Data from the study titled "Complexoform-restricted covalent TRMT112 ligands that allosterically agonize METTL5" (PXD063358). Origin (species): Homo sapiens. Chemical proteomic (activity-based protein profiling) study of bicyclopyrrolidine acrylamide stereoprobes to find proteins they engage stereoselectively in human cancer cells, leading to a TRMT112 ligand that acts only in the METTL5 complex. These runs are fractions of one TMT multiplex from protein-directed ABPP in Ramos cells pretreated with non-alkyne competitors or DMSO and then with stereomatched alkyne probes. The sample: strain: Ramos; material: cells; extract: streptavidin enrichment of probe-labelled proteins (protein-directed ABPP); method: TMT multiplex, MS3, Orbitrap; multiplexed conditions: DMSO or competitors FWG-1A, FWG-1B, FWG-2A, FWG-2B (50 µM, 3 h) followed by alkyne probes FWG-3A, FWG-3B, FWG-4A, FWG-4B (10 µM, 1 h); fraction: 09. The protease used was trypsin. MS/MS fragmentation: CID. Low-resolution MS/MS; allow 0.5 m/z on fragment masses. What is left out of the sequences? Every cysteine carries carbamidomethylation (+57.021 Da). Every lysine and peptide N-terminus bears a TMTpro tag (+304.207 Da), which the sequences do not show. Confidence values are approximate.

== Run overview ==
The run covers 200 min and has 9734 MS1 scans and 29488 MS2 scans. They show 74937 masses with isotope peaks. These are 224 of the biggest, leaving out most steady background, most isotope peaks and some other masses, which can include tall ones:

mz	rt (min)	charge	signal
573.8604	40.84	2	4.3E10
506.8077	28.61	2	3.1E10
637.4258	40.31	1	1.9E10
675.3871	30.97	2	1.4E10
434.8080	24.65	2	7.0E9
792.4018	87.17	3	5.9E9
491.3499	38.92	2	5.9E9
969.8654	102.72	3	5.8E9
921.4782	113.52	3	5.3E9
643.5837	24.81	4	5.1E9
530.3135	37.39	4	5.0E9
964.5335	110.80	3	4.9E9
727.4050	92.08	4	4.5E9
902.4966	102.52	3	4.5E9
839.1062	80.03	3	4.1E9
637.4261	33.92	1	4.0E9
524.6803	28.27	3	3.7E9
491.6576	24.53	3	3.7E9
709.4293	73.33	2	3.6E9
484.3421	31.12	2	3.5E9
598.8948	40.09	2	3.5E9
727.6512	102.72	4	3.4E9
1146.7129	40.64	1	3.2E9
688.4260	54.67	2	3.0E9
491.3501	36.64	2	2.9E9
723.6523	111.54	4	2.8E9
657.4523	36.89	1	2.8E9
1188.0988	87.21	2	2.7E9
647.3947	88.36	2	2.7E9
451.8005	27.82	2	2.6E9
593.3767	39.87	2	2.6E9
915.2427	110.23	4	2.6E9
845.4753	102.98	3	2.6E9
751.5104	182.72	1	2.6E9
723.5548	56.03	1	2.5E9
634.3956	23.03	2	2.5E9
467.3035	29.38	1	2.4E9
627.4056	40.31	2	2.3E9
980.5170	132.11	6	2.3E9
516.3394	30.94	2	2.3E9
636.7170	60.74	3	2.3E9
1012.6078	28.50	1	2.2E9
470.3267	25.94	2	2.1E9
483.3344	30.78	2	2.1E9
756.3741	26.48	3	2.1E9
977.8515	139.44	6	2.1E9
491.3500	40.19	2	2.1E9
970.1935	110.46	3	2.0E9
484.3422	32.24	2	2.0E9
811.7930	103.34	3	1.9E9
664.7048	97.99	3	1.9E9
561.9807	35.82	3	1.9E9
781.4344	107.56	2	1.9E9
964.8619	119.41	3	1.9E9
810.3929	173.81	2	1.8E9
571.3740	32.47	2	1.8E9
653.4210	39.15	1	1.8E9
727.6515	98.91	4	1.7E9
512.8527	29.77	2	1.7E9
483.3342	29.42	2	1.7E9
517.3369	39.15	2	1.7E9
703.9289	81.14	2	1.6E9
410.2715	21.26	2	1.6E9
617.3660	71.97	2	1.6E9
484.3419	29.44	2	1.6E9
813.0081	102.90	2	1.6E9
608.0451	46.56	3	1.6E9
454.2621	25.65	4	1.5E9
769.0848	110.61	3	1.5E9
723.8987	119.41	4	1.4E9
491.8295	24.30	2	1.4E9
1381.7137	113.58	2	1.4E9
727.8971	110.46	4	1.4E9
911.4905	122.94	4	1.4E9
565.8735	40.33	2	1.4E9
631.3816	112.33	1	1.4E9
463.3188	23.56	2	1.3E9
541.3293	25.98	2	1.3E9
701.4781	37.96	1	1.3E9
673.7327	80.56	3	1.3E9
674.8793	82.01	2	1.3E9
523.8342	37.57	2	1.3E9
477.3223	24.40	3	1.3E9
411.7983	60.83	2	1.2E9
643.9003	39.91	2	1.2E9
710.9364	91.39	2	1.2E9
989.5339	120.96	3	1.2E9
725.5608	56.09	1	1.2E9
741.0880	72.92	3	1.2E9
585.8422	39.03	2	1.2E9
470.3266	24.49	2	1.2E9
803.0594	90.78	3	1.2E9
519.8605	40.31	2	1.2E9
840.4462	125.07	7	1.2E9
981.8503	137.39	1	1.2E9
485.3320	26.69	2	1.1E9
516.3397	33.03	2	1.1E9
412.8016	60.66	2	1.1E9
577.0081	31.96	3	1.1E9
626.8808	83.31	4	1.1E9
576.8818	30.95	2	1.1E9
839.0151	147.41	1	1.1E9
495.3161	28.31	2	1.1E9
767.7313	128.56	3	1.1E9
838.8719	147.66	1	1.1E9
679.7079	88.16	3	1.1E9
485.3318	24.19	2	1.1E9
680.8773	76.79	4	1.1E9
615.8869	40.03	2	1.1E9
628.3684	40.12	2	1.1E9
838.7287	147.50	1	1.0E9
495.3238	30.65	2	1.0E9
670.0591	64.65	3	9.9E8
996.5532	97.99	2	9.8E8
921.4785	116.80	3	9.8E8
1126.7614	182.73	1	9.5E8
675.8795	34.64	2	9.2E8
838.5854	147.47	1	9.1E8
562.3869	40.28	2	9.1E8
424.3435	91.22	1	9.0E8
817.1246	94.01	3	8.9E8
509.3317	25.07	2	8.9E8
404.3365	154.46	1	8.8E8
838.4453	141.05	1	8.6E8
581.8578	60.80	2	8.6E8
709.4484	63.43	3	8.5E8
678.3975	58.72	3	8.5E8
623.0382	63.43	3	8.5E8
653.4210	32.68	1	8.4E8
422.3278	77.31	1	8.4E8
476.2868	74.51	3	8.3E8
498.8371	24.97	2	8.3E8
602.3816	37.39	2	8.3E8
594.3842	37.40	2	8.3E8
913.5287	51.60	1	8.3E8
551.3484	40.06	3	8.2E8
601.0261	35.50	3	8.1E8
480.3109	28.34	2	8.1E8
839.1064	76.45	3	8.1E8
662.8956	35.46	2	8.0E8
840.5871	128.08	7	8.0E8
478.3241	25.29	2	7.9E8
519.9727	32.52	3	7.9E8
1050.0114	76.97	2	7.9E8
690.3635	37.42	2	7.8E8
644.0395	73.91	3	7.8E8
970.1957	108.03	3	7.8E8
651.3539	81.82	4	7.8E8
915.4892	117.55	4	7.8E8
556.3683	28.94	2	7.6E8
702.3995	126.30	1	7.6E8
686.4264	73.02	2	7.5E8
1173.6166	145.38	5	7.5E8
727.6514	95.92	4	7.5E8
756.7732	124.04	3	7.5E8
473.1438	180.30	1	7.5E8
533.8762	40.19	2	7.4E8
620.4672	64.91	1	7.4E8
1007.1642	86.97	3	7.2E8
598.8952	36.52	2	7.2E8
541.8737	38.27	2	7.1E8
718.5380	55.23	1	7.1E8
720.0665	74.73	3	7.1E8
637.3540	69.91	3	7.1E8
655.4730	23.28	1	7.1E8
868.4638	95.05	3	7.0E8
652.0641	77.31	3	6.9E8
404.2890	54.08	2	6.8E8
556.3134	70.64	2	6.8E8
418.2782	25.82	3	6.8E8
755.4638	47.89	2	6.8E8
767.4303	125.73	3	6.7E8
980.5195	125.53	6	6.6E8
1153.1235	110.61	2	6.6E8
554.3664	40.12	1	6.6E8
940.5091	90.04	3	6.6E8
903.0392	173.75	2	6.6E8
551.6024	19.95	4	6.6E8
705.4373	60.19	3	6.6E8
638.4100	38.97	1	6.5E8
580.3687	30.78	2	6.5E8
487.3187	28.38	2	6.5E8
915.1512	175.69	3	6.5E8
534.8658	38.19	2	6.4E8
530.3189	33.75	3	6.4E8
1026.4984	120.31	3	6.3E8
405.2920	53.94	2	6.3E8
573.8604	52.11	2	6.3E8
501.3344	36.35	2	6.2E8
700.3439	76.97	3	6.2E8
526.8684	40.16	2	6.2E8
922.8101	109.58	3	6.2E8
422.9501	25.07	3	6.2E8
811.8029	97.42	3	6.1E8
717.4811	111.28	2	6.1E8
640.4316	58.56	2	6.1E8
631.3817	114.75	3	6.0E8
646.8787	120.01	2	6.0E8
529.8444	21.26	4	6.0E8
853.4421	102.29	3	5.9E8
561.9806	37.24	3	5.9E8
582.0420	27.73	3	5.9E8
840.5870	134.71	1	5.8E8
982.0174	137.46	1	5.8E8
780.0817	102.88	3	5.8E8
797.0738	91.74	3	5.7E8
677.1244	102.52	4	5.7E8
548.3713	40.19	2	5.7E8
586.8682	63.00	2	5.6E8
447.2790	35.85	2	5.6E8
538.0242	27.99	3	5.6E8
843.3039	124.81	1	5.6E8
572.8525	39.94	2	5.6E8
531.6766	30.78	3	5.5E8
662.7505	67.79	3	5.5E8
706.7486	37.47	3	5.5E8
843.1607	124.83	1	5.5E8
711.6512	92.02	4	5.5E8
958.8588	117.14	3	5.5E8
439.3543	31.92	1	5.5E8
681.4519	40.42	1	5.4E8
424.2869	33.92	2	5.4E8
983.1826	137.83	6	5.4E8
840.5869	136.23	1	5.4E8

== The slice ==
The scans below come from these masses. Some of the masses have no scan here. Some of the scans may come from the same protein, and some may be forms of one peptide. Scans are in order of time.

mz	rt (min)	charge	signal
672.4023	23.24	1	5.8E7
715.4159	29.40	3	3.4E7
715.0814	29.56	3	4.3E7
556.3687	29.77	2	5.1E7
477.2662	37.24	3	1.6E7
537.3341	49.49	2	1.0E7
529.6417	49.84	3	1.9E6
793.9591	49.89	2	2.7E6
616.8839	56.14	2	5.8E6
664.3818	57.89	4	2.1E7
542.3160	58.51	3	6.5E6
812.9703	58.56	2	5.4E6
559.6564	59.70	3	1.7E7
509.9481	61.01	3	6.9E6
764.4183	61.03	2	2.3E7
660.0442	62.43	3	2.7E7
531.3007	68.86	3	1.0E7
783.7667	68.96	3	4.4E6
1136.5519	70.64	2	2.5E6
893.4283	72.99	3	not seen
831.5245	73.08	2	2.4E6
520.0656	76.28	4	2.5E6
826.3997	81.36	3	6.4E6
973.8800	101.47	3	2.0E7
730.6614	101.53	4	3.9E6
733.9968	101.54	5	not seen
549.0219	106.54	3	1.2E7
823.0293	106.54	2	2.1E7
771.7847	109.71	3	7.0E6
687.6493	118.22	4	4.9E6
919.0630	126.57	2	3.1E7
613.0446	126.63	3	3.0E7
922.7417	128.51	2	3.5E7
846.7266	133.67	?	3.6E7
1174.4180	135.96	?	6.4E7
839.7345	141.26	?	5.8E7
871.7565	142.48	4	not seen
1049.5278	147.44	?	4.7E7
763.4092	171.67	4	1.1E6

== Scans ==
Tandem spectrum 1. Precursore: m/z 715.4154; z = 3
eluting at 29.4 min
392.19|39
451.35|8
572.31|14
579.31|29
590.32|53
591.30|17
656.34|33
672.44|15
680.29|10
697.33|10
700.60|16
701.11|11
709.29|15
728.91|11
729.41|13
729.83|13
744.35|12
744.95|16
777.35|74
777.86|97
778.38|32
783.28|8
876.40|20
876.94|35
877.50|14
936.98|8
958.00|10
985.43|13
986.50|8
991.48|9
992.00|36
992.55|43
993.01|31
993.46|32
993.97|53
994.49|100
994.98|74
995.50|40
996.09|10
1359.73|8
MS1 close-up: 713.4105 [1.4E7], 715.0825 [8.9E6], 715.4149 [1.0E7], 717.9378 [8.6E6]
Putative IDs:
* SPTPPPSSKPSSIPR via the M+1 peak, 0.99
Peaks accounted for: [(656.34, "y6"), (1359.73, "y10"), (680.29, "y10++"), (729.41, "y11++"), (777.86, "y12++"), (876.94, "y14++"), (392.19, "b1"), (590.32, "b3"), (744.35, "b9++"), (936.98, "b13++"), (985.43, "b14++"), (572.31, "b3-H2O"), (709.29, "prec-H2O+++"), (591.30, "b3 isotope")]

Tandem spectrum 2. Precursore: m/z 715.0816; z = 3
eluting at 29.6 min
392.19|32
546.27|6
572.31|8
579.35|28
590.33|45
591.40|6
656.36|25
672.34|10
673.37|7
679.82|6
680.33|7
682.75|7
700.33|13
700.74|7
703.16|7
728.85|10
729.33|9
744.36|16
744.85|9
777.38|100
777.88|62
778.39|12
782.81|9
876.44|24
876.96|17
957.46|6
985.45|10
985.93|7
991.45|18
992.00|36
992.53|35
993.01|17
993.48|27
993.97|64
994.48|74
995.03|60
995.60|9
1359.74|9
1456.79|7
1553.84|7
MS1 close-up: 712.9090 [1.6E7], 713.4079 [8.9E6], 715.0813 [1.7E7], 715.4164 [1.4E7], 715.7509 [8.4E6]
Putative IDs:
* SPTPPPSSKPSSIPR, 0.90
Peaks accounted for: [(656.36, "y6"), (1359.74, "y10"), (680.33, "y10++"), (1456.79, "y11"), (728.85, "y11++"), (1553.84, "y12"), (777.38, "y12++"), (876.44, "y14++"), (392.19, "b1"), (590.33, "b3"), (744.36, "b9++"), (985.45, "b14++"), (572.31, "b3-H2O"), (591.40, "b3 isotope")]

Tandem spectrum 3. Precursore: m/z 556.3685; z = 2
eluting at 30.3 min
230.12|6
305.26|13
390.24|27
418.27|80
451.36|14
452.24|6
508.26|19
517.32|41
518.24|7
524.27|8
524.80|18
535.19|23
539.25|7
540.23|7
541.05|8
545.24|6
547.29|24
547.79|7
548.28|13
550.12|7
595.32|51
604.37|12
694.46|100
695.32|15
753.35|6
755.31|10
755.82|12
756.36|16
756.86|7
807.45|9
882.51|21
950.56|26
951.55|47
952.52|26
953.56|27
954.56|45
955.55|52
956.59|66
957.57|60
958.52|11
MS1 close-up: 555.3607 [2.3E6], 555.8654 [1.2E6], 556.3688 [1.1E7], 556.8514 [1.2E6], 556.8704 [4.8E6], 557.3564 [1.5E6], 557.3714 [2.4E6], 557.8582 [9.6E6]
Putative IDs: no peptide assigned

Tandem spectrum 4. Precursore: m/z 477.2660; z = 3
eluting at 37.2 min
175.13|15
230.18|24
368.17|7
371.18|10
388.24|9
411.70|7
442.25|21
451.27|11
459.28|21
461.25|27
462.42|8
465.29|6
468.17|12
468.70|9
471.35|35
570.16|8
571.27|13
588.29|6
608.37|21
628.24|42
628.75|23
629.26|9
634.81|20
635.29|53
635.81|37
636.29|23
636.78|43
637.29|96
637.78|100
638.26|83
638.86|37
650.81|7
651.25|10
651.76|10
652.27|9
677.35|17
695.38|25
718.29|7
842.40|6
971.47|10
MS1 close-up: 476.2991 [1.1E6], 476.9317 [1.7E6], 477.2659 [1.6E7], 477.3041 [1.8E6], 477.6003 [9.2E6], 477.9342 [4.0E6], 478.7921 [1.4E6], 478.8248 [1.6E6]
Putative IDs:
* GVFSFEAGRR, 0.99
Peaks accounted for: [(175.13, "y1"), (388.24, "y3"), (459.28, "y4"), (230.18, "y4++"), (588.29, "y5"), (368.17, "y6++"), (411.70, "y7++"), (461.25, "b2"), (608.37, "b3"), (695.38, "b4"), (842.40, "b5"), (971.47, "b6"), (628.24, "b9++"), (371.18, "y3-NH3"), (442.25, "y4-NH3"), (571.27, "y5-NH3"), (718.29, "y6-NH3"), (677.35, "b4-H2O"), (471.35, "prec-H2O+++"), (462.42, "b2 isotope")]

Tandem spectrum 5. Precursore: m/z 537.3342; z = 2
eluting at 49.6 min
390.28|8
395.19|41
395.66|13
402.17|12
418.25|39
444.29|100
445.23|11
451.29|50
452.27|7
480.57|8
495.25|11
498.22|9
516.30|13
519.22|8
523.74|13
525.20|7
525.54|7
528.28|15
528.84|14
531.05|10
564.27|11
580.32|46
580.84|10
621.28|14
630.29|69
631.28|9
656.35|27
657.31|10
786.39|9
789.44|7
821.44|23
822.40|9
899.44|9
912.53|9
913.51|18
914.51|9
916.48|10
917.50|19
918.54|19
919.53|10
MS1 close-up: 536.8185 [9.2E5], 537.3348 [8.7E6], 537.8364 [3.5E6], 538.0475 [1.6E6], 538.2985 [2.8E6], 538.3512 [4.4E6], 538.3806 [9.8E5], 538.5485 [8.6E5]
Putative IDs: unknown

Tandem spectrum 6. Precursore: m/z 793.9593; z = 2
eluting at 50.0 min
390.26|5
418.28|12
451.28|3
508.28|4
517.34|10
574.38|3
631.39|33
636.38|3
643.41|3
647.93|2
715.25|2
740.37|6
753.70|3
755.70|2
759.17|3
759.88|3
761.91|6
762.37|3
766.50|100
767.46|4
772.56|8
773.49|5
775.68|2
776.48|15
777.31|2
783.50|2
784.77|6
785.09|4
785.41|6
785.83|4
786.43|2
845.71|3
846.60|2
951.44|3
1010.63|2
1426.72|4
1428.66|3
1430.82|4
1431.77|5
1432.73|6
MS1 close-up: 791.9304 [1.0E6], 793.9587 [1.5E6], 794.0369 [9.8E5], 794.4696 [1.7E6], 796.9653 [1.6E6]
Putative IDs:
* NGTGGLFQGK, 0.99
Peaks accounted for: [(451.28, "y1"), (508.28, "y2"), (636.38, "y3"), (783.50, "y4"), (1010.63, "y7"), (951.44, "b7"), (766.50, "y4-NH3"), (776.48, "a6"), (785.09, "prec-H2O++"), (767.46, "y4-NH3 isotope")]

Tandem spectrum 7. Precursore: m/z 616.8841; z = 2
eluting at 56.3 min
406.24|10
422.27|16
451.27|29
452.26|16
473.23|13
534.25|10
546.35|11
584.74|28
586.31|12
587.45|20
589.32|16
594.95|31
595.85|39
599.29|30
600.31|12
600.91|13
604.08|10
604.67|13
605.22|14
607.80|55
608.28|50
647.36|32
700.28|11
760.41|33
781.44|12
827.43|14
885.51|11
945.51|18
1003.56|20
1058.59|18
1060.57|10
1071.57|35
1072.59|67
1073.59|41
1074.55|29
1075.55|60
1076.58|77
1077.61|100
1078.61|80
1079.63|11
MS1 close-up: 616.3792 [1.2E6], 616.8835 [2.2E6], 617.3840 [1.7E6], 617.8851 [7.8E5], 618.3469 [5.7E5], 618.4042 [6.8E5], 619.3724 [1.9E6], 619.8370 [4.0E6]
Putative IDs:
* TQLLGQLR, 0.99
Peaks accounted for: [(473.23, "y4"), (586.31, "y5"), (827.43, "y7"), (406.24, "b1"), (534.25, "b2"), (647.36, "b3"), (760.41, "b4"), (945.51, "b6"), (1058.59, "b7"), (607.80, "prec-H2O++")]

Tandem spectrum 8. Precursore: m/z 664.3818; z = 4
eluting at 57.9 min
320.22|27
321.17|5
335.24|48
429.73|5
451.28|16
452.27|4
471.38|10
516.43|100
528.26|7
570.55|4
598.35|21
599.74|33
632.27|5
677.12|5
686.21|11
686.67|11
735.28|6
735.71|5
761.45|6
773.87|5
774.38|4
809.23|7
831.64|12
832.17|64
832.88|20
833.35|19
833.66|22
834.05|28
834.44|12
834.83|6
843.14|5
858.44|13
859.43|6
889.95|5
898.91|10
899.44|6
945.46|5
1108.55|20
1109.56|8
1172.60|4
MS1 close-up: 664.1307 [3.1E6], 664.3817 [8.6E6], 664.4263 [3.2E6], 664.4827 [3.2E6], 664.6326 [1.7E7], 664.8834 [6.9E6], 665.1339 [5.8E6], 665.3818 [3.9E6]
Putative IDs:
* QRPAEIKDYSPYFK, 0.99
Peaks accounted for: [(451.28, "y1"), (598.35, "y2"), (761.45, "y3"), (858.44, "y4"), (429.73, "y4++"), (945.46, "y5"), (1108.55, "y6"), (773.87, "b8++"), (516.43, "b8+++"), (898.91, "b10++"), (599.74, "b10+++"), (686.67, "b12+++"), (889.95, "b10-H2O++"), (452.27, "y1 isotope"), (859.43, "y4 isotope"), (1109.56, "y6 isotope")]

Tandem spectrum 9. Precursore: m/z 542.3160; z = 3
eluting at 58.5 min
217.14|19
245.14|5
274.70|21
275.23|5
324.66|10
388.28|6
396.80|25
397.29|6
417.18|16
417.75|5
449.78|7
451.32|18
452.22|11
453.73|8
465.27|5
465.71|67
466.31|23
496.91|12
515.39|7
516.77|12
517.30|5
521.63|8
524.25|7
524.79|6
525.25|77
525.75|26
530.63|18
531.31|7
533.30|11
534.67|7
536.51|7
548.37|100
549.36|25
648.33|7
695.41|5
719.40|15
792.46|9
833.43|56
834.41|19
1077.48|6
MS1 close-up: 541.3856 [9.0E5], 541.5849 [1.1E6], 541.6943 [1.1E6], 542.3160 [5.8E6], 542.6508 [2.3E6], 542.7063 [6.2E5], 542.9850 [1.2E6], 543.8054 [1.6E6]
Putative IDs:
* M(ox)PVANPFPK, 0.99
Peaks accounted for: [(451.32, "y1"), (548.37, "y2"), (274.70, "y2++"), (695.41, "y3"), (792.46, "y4"), (396.80, "y4++"), (453.73, "y5++"), (648.33, "b3"), (324.66, "b3++"), (719.40, "b4"), (833.43, "b5"), (417.18, "b5++"), (465.71, "b6++"), (1077.48, "b7"), (536.51, "prec-H2O+++"), (834.41, "b5 isotope")]

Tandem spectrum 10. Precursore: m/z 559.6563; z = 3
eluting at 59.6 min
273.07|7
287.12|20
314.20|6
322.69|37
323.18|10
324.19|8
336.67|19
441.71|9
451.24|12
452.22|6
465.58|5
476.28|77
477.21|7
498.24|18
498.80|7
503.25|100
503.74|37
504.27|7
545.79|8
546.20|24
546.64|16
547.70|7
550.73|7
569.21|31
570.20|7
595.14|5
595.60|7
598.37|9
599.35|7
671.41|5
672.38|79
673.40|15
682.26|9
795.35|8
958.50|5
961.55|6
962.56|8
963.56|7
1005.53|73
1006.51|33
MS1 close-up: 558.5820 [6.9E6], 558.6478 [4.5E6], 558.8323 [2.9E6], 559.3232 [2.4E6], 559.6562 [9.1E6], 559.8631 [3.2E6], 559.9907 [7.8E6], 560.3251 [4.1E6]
Putative IDs:
* GNPVPILIPCHR, 0.90
Peaks accounted for: [(569.21, "y4"), (682.26, "y5"), (795.35, "y6"), (1005.53, "y8"), (503.25, "y8++"), (476.28, "b2"), (287.12, "b3++"), (672.38, "b4"), (336.67, "b4++"), (441.71, "b6++"), (498.24, "b7++"), (545.79, "b8-H2O++"), (477.21, "b2 isotope"), (570.20, "y4 isotope"), (673.40, "b4 isotope"), (1006.51, "y8 isotope")]

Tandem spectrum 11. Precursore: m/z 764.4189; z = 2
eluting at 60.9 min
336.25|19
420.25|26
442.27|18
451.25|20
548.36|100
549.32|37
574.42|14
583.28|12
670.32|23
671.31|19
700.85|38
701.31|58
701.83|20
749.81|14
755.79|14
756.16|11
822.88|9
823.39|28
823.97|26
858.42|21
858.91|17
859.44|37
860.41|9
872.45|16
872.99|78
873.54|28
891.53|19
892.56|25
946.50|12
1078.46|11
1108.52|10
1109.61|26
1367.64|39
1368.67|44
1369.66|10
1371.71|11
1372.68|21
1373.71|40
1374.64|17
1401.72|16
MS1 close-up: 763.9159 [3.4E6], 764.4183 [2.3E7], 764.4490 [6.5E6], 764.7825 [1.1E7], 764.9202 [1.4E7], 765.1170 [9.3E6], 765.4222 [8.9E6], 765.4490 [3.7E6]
Compared with scan 8, this peptide measures about 1126.67 Da lighter. Recurring here: that scan's y1, y4 and y6.
Putative IDs:
* DYSPYFK, 0.90
Peaks accounted for: [(451.25, "y1"), (858.42, "y4"), (1108.52, "y6"), (420.25, "b1"), (583.28, "b2"), (670.32, "b3")]

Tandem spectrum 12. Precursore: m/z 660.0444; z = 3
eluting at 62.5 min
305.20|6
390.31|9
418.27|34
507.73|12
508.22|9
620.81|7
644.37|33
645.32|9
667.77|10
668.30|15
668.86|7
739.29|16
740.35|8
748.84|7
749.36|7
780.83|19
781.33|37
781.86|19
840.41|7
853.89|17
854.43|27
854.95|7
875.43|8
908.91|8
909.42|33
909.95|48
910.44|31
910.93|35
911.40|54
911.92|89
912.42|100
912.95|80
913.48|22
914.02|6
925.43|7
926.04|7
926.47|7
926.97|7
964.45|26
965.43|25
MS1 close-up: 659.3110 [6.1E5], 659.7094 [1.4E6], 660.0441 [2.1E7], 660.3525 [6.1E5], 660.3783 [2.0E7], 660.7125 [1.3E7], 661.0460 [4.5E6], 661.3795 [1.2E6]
Putative IDs:
* LPELTRPQPCPLPR, 0.99
Peaks accounted for: [(739.29, "y6"), (964.45, "y8"), (668.30, "y11++"), (781.33, "y13++"), (418.27, "b1"), (644.37, "b3"), (507.73, "b6++"), (620.81, "b8++"), (749.36, "b10++"), (854.43, "b12++"), (840.41, "b5-H2O"), (390.31, "a1"), (645.32, "b3 isotope"), (740.35, "y6 isotope")]

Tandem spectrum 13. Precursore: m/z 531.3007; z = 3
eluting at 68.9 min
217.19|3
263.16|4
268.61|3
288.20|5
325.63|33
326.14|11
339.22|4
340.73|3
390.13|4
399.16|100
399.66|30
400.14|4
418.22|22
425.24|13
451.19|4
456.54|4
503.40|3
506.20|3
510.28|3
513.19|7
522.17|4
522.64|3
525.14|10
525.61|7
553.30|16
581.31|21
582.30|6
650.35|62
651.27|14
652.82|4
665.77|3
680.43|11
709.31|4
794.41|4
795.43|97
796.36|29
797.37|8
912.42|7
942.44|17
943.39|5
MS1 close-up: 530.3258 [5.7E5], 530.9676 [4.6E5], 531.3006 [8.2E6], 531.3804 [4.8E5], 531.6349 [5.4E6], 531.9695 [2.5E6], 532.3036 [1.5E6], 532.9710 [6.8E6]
Putative IDs:
* LYVDFPQHLR, 0.99
Peaks accounted for: [(288.20, "y2"), (425.24, "y3"), (553.30, "y4"), (650.35, "y5"), (325.63, "y5++"), (399.16, "y6++"), (912.42, "y7"), (506.20, "y8++"), (418.22, "b1"), (581.31, "b2"), (680.43, "b3"), (795.43, "b4"), (942.44, "b5"), (652.82, "b8++"), (709.31, "b9++"), (582.30, "b2 isotope"), (651.27, "y5 isotope"), (796.36, "b4 isotope"), (943.39, "b5 isotope")]

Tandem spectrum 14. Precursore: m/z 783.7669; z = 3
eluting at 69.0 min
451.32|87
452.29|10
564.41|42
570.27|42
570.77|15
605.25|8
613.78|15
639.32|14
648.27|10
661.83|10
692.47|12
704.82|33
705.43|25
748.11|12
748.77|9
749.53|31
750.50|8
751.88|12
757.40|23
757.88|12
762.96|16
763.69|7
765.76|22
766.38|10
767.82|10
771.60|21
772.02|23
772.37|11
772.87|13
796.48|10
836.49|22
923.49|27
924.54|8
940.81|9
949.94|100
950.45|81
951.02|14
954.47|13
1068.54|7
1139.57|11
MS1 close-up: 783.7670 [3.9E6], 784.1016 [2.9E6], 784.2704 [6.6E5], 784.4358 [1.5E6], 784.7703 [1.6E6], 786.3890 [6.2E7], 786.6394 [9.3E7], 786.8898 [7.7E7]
Putative IDs:
* YSLQSANASSLSSGQLK, 0.99
Peaks accounted for: [(451.32, "y1"), (564.41, "y2"), (692.47, "y3"), (749.53, "y4"), (836.49, "y5"), (923.49, "y6"), (796.48, "b4"), (954.47, "b6"), (1068.54, "b7"), (1139.57, "b8"), (570.27, "b8++"), (613.78, "b9++"), (757.40, "b12++"), (949.94, "b16++"), (704.82, "b11-H2O++"), (452.29, "y1 isotope"), (750.50, "y4 isotope"), (924.54, "y6 isotope")]

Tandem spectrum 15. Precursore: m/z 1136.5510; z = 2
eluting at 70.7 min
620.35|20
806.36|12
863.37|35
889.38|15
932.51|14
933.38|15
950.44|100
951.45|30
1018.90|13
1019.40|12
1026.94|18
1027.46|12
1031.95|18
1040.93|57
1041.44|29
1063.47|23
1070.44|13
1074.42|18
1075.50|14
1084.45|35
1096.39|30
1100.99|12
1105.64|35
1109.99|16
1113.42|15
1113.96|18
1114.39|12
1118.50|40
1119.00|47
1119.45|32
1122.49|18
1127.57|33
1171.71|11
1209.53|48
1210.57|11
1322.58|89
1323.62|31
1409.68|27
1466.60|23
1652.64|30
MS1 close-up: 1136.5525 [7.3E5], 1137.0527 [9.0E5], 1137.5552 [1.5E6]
Putative IDs: unassigned

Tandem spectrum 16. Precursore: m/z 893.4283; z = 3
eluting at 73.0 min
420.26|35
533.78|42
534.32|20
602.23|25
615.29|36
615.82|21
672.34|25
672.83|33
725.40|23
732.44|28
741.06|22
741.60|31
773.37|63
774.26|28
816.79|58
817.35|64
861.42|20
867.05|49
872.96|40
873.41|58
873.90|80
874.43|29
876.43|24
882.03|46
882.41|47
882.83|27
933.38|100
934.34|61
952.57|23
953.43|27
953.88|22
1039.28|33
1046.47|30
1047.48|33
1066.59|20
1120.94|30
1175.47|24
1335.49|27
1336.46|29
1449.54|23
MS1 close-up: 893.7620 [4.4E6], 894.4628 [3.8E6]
Putative IDs:
* LHGLNINYNCEICGNYTYR, 0.99
Peaks accounted for: [(602.23, "y4"), (773.37, "y6"), (933.38, "y7"), (1046.47, "y8"), (1175.47, "y9"), (1335.49, "y10"), (1449.54, "y11"), (420.26, "b5++"), (952.57, "b6"), (1066.59, "b7"), (533.78, "b7++"), (615.29, "b8++"), (672.83, "b9++"), (817.35, "b11++"), (873.90, "b12++"), (953.43, "b13++"), (1039.28, "b15++"), (1120.94, "b16++"), (725.40, "b4 or y11++"), (774.26, "y6 isotope"), (934.34, "y7 isotope")]

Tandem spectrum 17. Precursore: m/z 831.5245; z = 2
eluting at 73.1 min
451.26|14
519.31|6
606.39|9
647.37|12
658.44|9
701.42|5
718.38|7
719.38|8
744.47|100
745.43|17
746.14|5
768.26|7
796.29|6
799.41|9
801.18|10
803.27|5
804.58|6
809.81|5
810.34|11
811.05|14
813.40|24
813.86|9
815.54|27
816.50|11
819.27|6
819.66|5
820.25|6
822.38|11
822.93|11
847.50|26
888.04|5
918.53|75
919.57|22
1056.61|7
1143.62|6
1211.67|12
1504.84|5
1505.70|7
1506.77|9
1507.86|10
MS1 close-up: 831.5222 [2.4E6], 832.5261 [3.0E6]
Putative IDs:
* TLSLQAPPVK, 0.99
Peaks accounted for: [(451.26, "y1"), (647.37, "y3"), (744.47, "y4"), (815.54, "y5"), (1056.61, "y7"), (1143.62, "y8"), (519.31, "b2"), (606.39, "b3"), (719.38, "b4"), (847.50, "b5"), (918.53, "b6"), (1211.67, "b9"), (701.42, "b4-H2O"), (822.38, "prec-H2O++"), (745.43, "y4 isotope"), (816.50, "y5 isotope"), (919.57, "b6 isotope")]

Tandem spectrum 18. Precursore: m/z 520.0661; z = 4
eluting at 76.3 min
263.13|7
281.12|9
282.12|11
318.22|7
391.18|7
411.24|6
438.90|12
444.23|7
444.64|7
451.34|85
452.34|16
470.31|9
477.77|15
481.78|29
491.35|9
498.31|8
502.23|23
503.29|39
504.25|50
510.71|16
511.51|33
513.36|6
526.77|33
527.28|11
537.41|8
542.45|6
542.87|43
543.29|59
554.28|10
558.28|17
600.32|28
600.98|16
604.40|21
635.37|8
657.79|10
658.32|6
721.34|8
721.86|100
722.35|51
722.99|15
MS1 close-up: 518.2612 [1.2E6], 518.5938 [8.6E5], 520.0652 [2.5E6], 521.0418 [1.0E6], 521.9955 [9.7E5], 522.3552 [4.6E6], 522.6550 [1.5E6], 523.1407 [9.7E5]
Putative IDs:
* SKDIFDQLAK, 0.99
Peaks accounted for: [(451.34, "y1"), (635.37, "y3"), (318.22, "y3++"), (513.36, "y6++"), (470.31, "b3++"), (526.77, "b4++"), (600.32, "b5++"), (657.79, "b6++"), (721.86, "b7++"), (504.25, "y2-H2O or y6-H2O++"), (452.34, "y1 isotope")]

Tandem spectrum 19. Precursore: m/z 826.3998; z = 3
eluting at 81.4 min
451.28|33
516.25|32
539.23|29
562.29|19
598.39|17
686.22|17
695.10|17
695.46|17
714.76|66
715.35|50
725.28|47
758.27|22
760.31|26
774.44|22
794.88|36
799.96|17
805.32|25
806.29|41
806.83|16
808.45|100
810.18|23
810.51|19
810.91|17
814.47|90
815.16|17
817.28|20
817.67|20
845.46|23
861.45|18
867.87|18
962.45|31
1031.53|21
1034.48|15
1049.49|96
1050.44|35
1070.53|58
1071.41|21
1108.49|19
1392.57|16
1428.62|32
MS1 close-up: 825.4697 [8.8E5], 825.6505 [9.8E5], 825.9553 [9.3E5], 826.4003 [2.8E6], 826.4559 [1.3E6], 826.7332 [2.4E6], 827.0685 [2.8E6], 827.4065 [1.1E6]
Putative IDs:
* LGSPDSTSPSSSPTFWNYSR, 0.90
Peaks accounted for: [(539.23, "y4"), (725.28, "y5"), (1070.53, "y8"), (1428.62, "y12"), (714.76, "y12++"), (758.27, "y13++"), (562.29, "b3"), (774.44, "b5"), (861.45, "b6"), (962.45, "b7"), (1049.49, "b8"), (1108.49, "b18++"), (799.96, "y14-H2O++"), (1031.53, "b8-H2O"), (695.46, "b12-H2O++"), (867.87, "b15-H2O++"), (1050.44, "b8 isotope"), (1071.41, "y8 isotope")]

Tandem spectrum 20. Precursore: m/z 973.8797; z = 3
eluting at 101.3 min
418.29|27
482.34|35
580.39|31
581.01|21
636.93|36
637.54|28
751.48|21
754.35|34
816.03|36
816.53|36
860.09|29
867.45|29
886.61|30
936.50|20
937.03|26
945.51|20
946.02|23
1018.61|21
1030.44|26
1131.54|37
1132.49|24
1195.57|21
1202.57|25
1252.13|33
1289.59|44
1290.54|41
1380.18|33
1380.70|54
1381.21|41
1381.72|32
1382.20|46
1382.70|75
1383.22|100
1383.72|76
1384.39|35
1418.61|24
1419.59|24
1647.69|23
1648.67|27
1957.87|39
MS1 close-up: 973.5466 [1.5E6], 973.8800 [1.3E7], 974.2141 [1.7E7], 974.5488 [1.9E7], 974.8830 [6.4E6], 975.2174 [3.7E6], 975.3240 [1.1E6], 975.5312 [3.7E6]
Putative IDs:
* IIKPVLTQESATYIAEEYSR, 0.99
Peaks accounted for: [(754.35, "y6"), (867.45, "y7"), (1030.44, "y8"), (1131.54, "y9"), (1202.57, "y10"), (1289.59, "y11"), (1418.61, "y12"), (1647.69, "y14"), (1195.57, "y18++"), (1252.13, "y19++"), (418.29, "b1"), (482.34, "b3++"), (580.39, "b5++"), (636.93, "b6++"), (751.48, "b8++"), (816.03, "b9++"), (946.02, "b12++"), (936.50, "b12-H2O++"), (1018.61, "b13-NH3++ or b13-H2O++"), (1132.49, "y9 isotope"), (1290.54, "y11 isotope"), (1419.59, "y12 isotope"), (1648.67, "y14 isotope")]

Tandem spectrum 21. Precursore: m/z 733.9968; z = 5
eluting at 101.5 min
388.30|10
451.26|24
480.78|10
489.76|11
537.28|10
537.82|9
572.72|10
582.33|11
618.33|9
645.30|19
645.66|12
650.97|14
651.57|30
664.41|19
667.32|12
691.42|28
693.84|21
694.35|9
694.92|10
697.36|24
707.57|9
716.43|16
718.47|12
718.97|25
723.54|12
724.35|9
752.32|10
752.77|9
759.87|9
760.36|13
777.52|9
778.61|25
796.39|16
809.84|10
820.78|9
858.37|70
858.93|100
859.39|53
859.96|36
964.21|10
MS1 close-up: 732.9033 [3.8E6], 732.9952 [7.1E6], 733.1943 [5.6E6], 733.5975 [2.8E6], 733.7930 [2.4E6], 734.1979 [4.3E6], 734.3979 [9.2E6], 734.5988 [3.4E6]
Putative IDs:
* FIVLNSLNQNAKPEGPEQAELGRLS(ph)PR, 0.75
Peaks accounted for: [(809.84, "y14++"), (858.37, "y15++"), (778.61, "y18+++"), (664.41, "b3"), (777.52, "b4"), (537.28, "a2")]

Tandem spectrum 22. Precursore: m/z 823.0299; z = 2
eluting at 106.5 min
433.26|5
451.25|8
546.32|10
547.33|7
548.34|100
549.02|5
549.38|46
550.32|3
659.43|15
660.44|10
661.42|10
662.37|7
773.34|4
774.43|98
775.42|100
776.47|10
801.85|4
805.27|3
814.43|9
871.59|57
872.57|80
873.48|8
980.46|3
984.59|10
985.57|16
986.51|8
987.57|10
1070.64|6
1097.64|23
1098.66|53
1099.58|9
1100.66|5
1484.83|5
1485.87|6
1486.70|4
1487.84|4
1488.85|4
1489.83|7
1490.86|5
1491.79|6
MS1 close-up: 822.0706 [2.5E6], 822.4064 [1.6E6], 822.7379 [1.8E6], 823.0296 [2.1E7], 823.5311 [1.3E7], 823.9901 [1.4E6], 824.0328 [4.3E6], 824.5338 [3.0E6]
Putative IDs:
* ILEGGPILPK, 0.90
* IELGGPILPK, 0.05
Peaks accounted for under the best match: [(451.25, "y1"), (548.34, "y2"), (661.42, "y3"), (871.59, "y5"), (985.57, "y7"), (660.44, "b3"), (984.59, "b7"), (1097.64, "b8"), (433.26, "y1-H2O"), (774.43, "b5 or y4"), (986.51, "y7 isotope")]

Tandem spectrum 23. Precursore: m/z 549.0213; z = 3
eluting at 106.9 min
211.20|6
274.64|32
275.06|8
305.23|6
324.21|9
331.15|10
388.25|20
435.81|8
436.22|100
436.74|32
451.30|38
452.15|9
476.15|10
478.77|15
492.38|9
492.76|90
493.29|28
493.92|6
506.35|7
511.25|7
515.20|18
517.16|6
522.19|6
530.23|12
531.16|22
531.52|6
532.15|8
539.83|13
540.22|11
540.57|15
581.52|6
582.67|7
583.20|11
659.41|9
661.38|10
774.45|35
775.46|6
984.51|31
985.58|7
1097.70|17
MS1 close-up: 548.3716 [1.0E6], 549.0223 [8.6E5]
The same neutral mass as scan 22, in a different charge state and at about the same time. Shared peaks include that scan's b7, b8, y1 and y3.
Putative IDs:
* ILEGGPILPK, 0.99
Peaks accounted for: [(451.30, "y1"), (274.64, "y2++"), (661.38, "y3"), (493.29, "y7++"), (984.51, "b7"), (492.76, "b7++"), (1097.70, "b8"), (530.23, "y2-H2O"), (540.57, "b8-H2O++"), (331.15, "y3++ or b3++"), (436.22, "y5++ or b6++"), (774.45, "y4 or b5"), (452.15, "y1 isotope")]

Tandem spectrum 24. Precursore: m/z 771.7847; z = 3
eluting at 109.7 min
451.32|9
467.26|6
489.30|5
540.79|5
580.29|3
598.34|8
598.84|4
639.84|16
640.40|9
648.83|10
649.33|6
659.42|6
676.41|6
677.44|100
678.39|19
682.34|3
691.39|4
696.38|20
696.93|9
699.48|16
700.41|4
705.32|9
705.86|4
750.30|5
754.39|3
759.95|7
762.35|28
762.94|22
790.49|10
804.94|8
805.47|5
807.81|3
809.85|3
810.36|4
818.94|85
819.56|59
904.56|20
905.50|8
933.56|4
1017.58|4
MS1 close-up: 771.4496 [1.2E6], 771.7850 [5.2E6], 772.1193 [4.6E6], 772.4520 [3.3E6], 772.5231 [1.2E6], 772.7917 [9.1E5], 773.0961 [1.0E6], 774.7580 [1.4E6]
Putative IDs:
* ALPLPHFDTINLPEK, 0.99
Peaks accounted for: [(451.32, "y1"), (580.29, "y2"), (677.44, "y3"), (790.49, "y4"), (904.56, "y5"), (1017.58, "y6"), (489.30, "b2"), (699.48, "b4"), (933.56, "b6"), (467.26, "b6++"), (540.79, "b7++"), (598.34, "b8++"), (648.83, "b9++"), (705.32, "b10++"), (762.35, "b11++"), (818.94, "b12++"), (659.42, "y3-H2O"), (639.84, "b9-H2O++"), (696.38, "b10-H2O++"), (678.39, "y3 isotope"), (700.41, "b4 isotope"), (905.50, "y5 isotope")]

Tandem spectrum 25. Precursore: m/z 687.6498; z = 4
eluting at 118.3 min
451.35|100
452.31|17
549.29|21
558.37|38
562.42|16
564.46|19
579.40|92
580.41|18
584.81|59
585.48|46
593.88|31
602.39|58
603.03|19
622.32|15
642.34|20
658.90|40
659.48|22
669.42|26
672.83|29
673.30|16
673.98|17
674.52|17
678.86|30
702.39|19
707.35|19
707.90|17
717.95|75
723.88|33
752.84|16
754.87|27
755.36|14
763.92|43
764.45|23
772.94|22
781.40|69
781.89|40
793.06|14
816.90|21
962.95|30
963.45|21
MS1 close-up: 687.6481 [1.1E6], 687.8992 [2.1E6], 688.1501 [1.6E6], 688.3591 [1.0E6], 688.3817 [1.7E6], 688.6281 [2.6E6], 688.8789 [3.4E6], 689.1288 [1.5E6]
Putative IDs:
* APLNVTNTAGTSLPSVDLLQK, 0.90
Peaks accounted for: [(451.35, "y1"), (579.40, "y2"), (602.39, "y8++"), (658.90, "y9++"), (702.39, "y10++"), (752.84, "y11++"), (781.40, "y12++"), (816.90, "y13++"), (622.32, "b10++"), (672.83, "b11++"), (562.42, "y2-NH3"), (674.52, "y3-H2O"), (763.92, "b13-H2O++"), (558.37, "a3"), (452.31, "y1 isotope"), (580.41, "y2 isotope")]

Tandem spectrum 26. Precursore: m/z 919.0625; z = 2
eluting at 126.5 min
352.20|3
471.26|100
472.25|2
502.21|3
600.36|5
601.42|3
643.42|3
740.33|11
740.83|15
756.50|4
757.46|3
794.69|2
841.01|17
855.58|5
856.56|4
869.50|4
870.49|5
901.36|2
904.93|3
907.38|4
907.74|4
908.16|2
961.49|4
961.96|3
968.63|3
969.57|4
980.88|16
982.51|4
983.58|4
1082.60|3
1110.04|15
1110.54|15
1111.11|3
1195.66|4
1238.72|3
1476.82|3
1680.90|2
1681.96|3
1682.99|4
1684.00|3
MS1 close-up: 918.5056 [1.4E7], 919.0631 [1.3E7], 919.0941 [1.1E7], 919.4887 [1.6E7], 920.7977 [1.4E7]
Putative IDs:
* GPALLVLGPDAIQLR, 0.90
Peaks accounted for: [(600.36, "y5"), (869.50, "y8"), (982.51, "y9"), (643.42, "b4"), (756.50, "b5"), (855.58, "b6"), (968.63, "b7"), (502.21, "a3")]

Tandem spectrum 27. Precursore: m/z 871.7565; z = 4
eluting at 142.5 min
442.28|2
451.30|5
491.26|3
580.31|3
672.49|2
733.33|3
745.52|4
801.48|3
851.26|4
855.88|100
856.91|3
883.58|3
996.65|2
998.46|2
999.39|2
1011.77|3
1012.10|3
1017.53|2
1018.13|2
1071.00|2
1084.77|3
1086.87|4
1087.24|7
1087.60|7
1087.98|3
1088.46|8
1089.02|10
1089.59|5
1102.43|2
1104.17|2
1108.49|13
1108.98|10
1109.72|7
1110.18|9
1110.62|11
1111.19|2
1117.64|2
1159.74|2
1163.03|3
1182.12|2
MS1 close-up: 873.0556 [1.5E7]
Putative IDs:
* ADLEM(ox)QIESLKEELAYLKK, 0.99
Peaks accounted for: [(451.30, "y1"), (883.58, "y2"), (996.65, "y3"), (1159.74, "y4"), (801.48, "y8++"), (1017.53, "y9++"), (1117.64, "y11++"), (1182.12, "y12++"), (491.26, "b2"), (733.33, "b4"), (1071.00, "b13++"), (1163.03, "b15++"), (1108.98, "y11-H2O++ or y11-NH3++")]

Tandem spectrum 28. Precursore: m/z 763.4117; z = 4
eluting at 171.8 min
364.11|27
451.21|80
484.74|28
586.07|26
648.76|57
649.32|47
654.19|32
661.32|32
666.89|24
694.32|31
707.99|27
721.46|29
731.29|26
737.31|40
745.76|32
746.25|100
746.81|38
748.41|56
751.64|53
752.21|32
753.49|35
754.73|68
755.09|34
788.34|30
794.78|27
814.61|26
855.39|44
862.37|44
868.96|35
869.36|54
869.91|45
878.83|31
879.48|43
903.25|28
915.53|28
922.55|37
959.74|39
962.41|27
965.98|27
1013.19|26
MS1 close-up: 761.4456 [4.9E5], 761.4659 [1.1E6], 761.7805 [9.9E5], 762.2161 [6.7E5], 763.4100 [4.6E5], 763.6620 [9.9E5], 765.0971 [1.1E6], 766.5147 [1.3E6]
Putative IDs:
* YCVQLSQIQAQISALEEQLQQIR, 0.60
Peaks accounted for: [(855.39, "b4"), (484.74, "b5++"), (869.36, "b12++")]

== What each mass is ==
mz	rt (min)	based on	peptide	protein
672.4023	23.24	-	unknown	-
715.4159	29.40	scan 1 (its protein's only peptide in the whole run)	SPTPPPSSKPSSIPR via the M+1 peak	SUPT20H (rests on one peptide)
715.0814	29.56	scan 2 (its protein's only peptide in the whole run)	SPTPPPSSKPSSIPR	SUPT20H (rests on one peptide)
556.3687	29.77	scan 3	unknown	-
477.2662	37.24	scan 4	GVFSFEAGRR	DOK3
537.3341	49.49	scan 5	unknown	-
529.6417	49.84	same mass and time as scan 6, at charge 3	NGTGGLFQGK	TPX2
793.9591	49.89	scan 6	NGTGGLFQGK	TPX2
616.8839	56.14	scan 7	TQLLGQLR	YTHDC2
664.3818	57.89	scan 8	QRPAEIKDYSPYFK	KRT14 (or a close relative), a contaminant
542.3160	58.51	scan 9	M(ox)PVANPFPK	BCL6
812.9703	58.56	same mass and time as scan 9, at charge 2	M(ox)PVANPFPK	BCL6
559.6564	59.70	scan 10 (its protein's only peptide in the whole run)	GNPVPILIPCHR	MGMT (rests on one peptide)
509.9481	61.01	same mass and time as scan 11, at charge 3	DYSPYFK	KRT14 (or a close relative), a contaminant
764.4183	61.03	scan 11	DYSPYFK	KRT14 (or a close relative), a contaminant
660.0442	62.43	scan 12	LPELTRPQPCPLPR	DOK3
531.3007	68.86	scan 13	LYVDFPQHLR	STAT6
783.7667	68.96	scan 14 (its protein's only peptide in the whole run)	YSLQSANASSLSSGQLK	ADNP (rests on one peptide)
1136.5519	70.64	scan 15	unknown	-
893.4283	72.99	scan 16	LHGLNINYNCEICGNYTYR	SF3A3
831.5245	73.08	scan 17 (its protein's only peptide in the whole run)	TLSLQAPPVK	RASA4 (or a close relative) (rests on one peptide)
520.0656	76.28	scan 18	SKDIFDQLAK	MCM3
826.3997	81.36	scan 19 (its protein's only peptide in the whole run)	LGSPDSTSPSSSPTFWNYSR	TMEM209 (rests on one peptide)
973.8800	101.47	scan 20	IIKPVLTQESATYIAEEYSR	MCM3
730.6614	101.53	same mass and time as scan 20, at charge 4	IIKPVLTQESATYIAEEYSR	MCM3
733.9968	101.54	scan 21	FIVLNSLNQNAKPEGPEQAELGRLS(ph)PR (uncertain)	BCL6, if the peptide is right
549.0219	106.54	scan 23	ILEGGPILPK	TPX2
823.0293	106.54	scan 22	ILEGGPILPK	TPX2
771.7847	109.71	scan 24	ALPLPHFDTINLPEK	TPX2
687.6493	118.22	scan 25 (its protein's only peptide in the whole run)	APLNVTNTAGTSLPSVDLLQK	DCP1A (rests on one peptide)
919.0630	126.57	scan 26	GPALLVLGPDAIQLR	DOK3
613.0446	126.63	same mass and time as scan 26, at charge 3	GPALLVLGPDAIQLR	DOK3
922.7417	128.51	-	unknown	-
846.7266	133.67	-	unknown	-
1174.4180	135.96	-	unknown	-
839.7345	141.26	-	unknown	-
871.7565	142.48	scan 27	ADLEM(ox)QIESLKEELAYLKK	KRT14 (or a close relative), a contaminant
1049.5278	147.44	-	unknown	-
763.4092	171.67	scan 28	YCVQLSQIQAQISALEEQLQQIR (uncertain)	KRT10 (or a close relative), a contaminant, if the peptide is right

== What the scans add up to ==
- Scans 4, 12 and 26: 3 peptides of Docking protein 3 (DOK3, Q7L591). These scans cover residues 234-248, 272-281 and 314-327 of its 496 residues.
- Scans 6, 22, 23 and 24: 3 peptides of Targeting protein for Xklp2 (TPX2, Q9ULW0). These scans cover residues 49-58, 411-420 and 568-582 of its 747 residues.
- Scans 8, 11 and 27: 3 peptides of Keratin, type I cytoskeletal 14 (KRT14, P02533), a common contaminant. These scans cover residues 154-167 and 233-251 of its 472 residues. 1 of the peptides could also come from a close relative.
- Scans 18 and 20: 2 peptides of DNA replication licensing factor MCM3 (MCM3, P25205). These scans cover residues 292-301 and 577-596 of its 808 residues.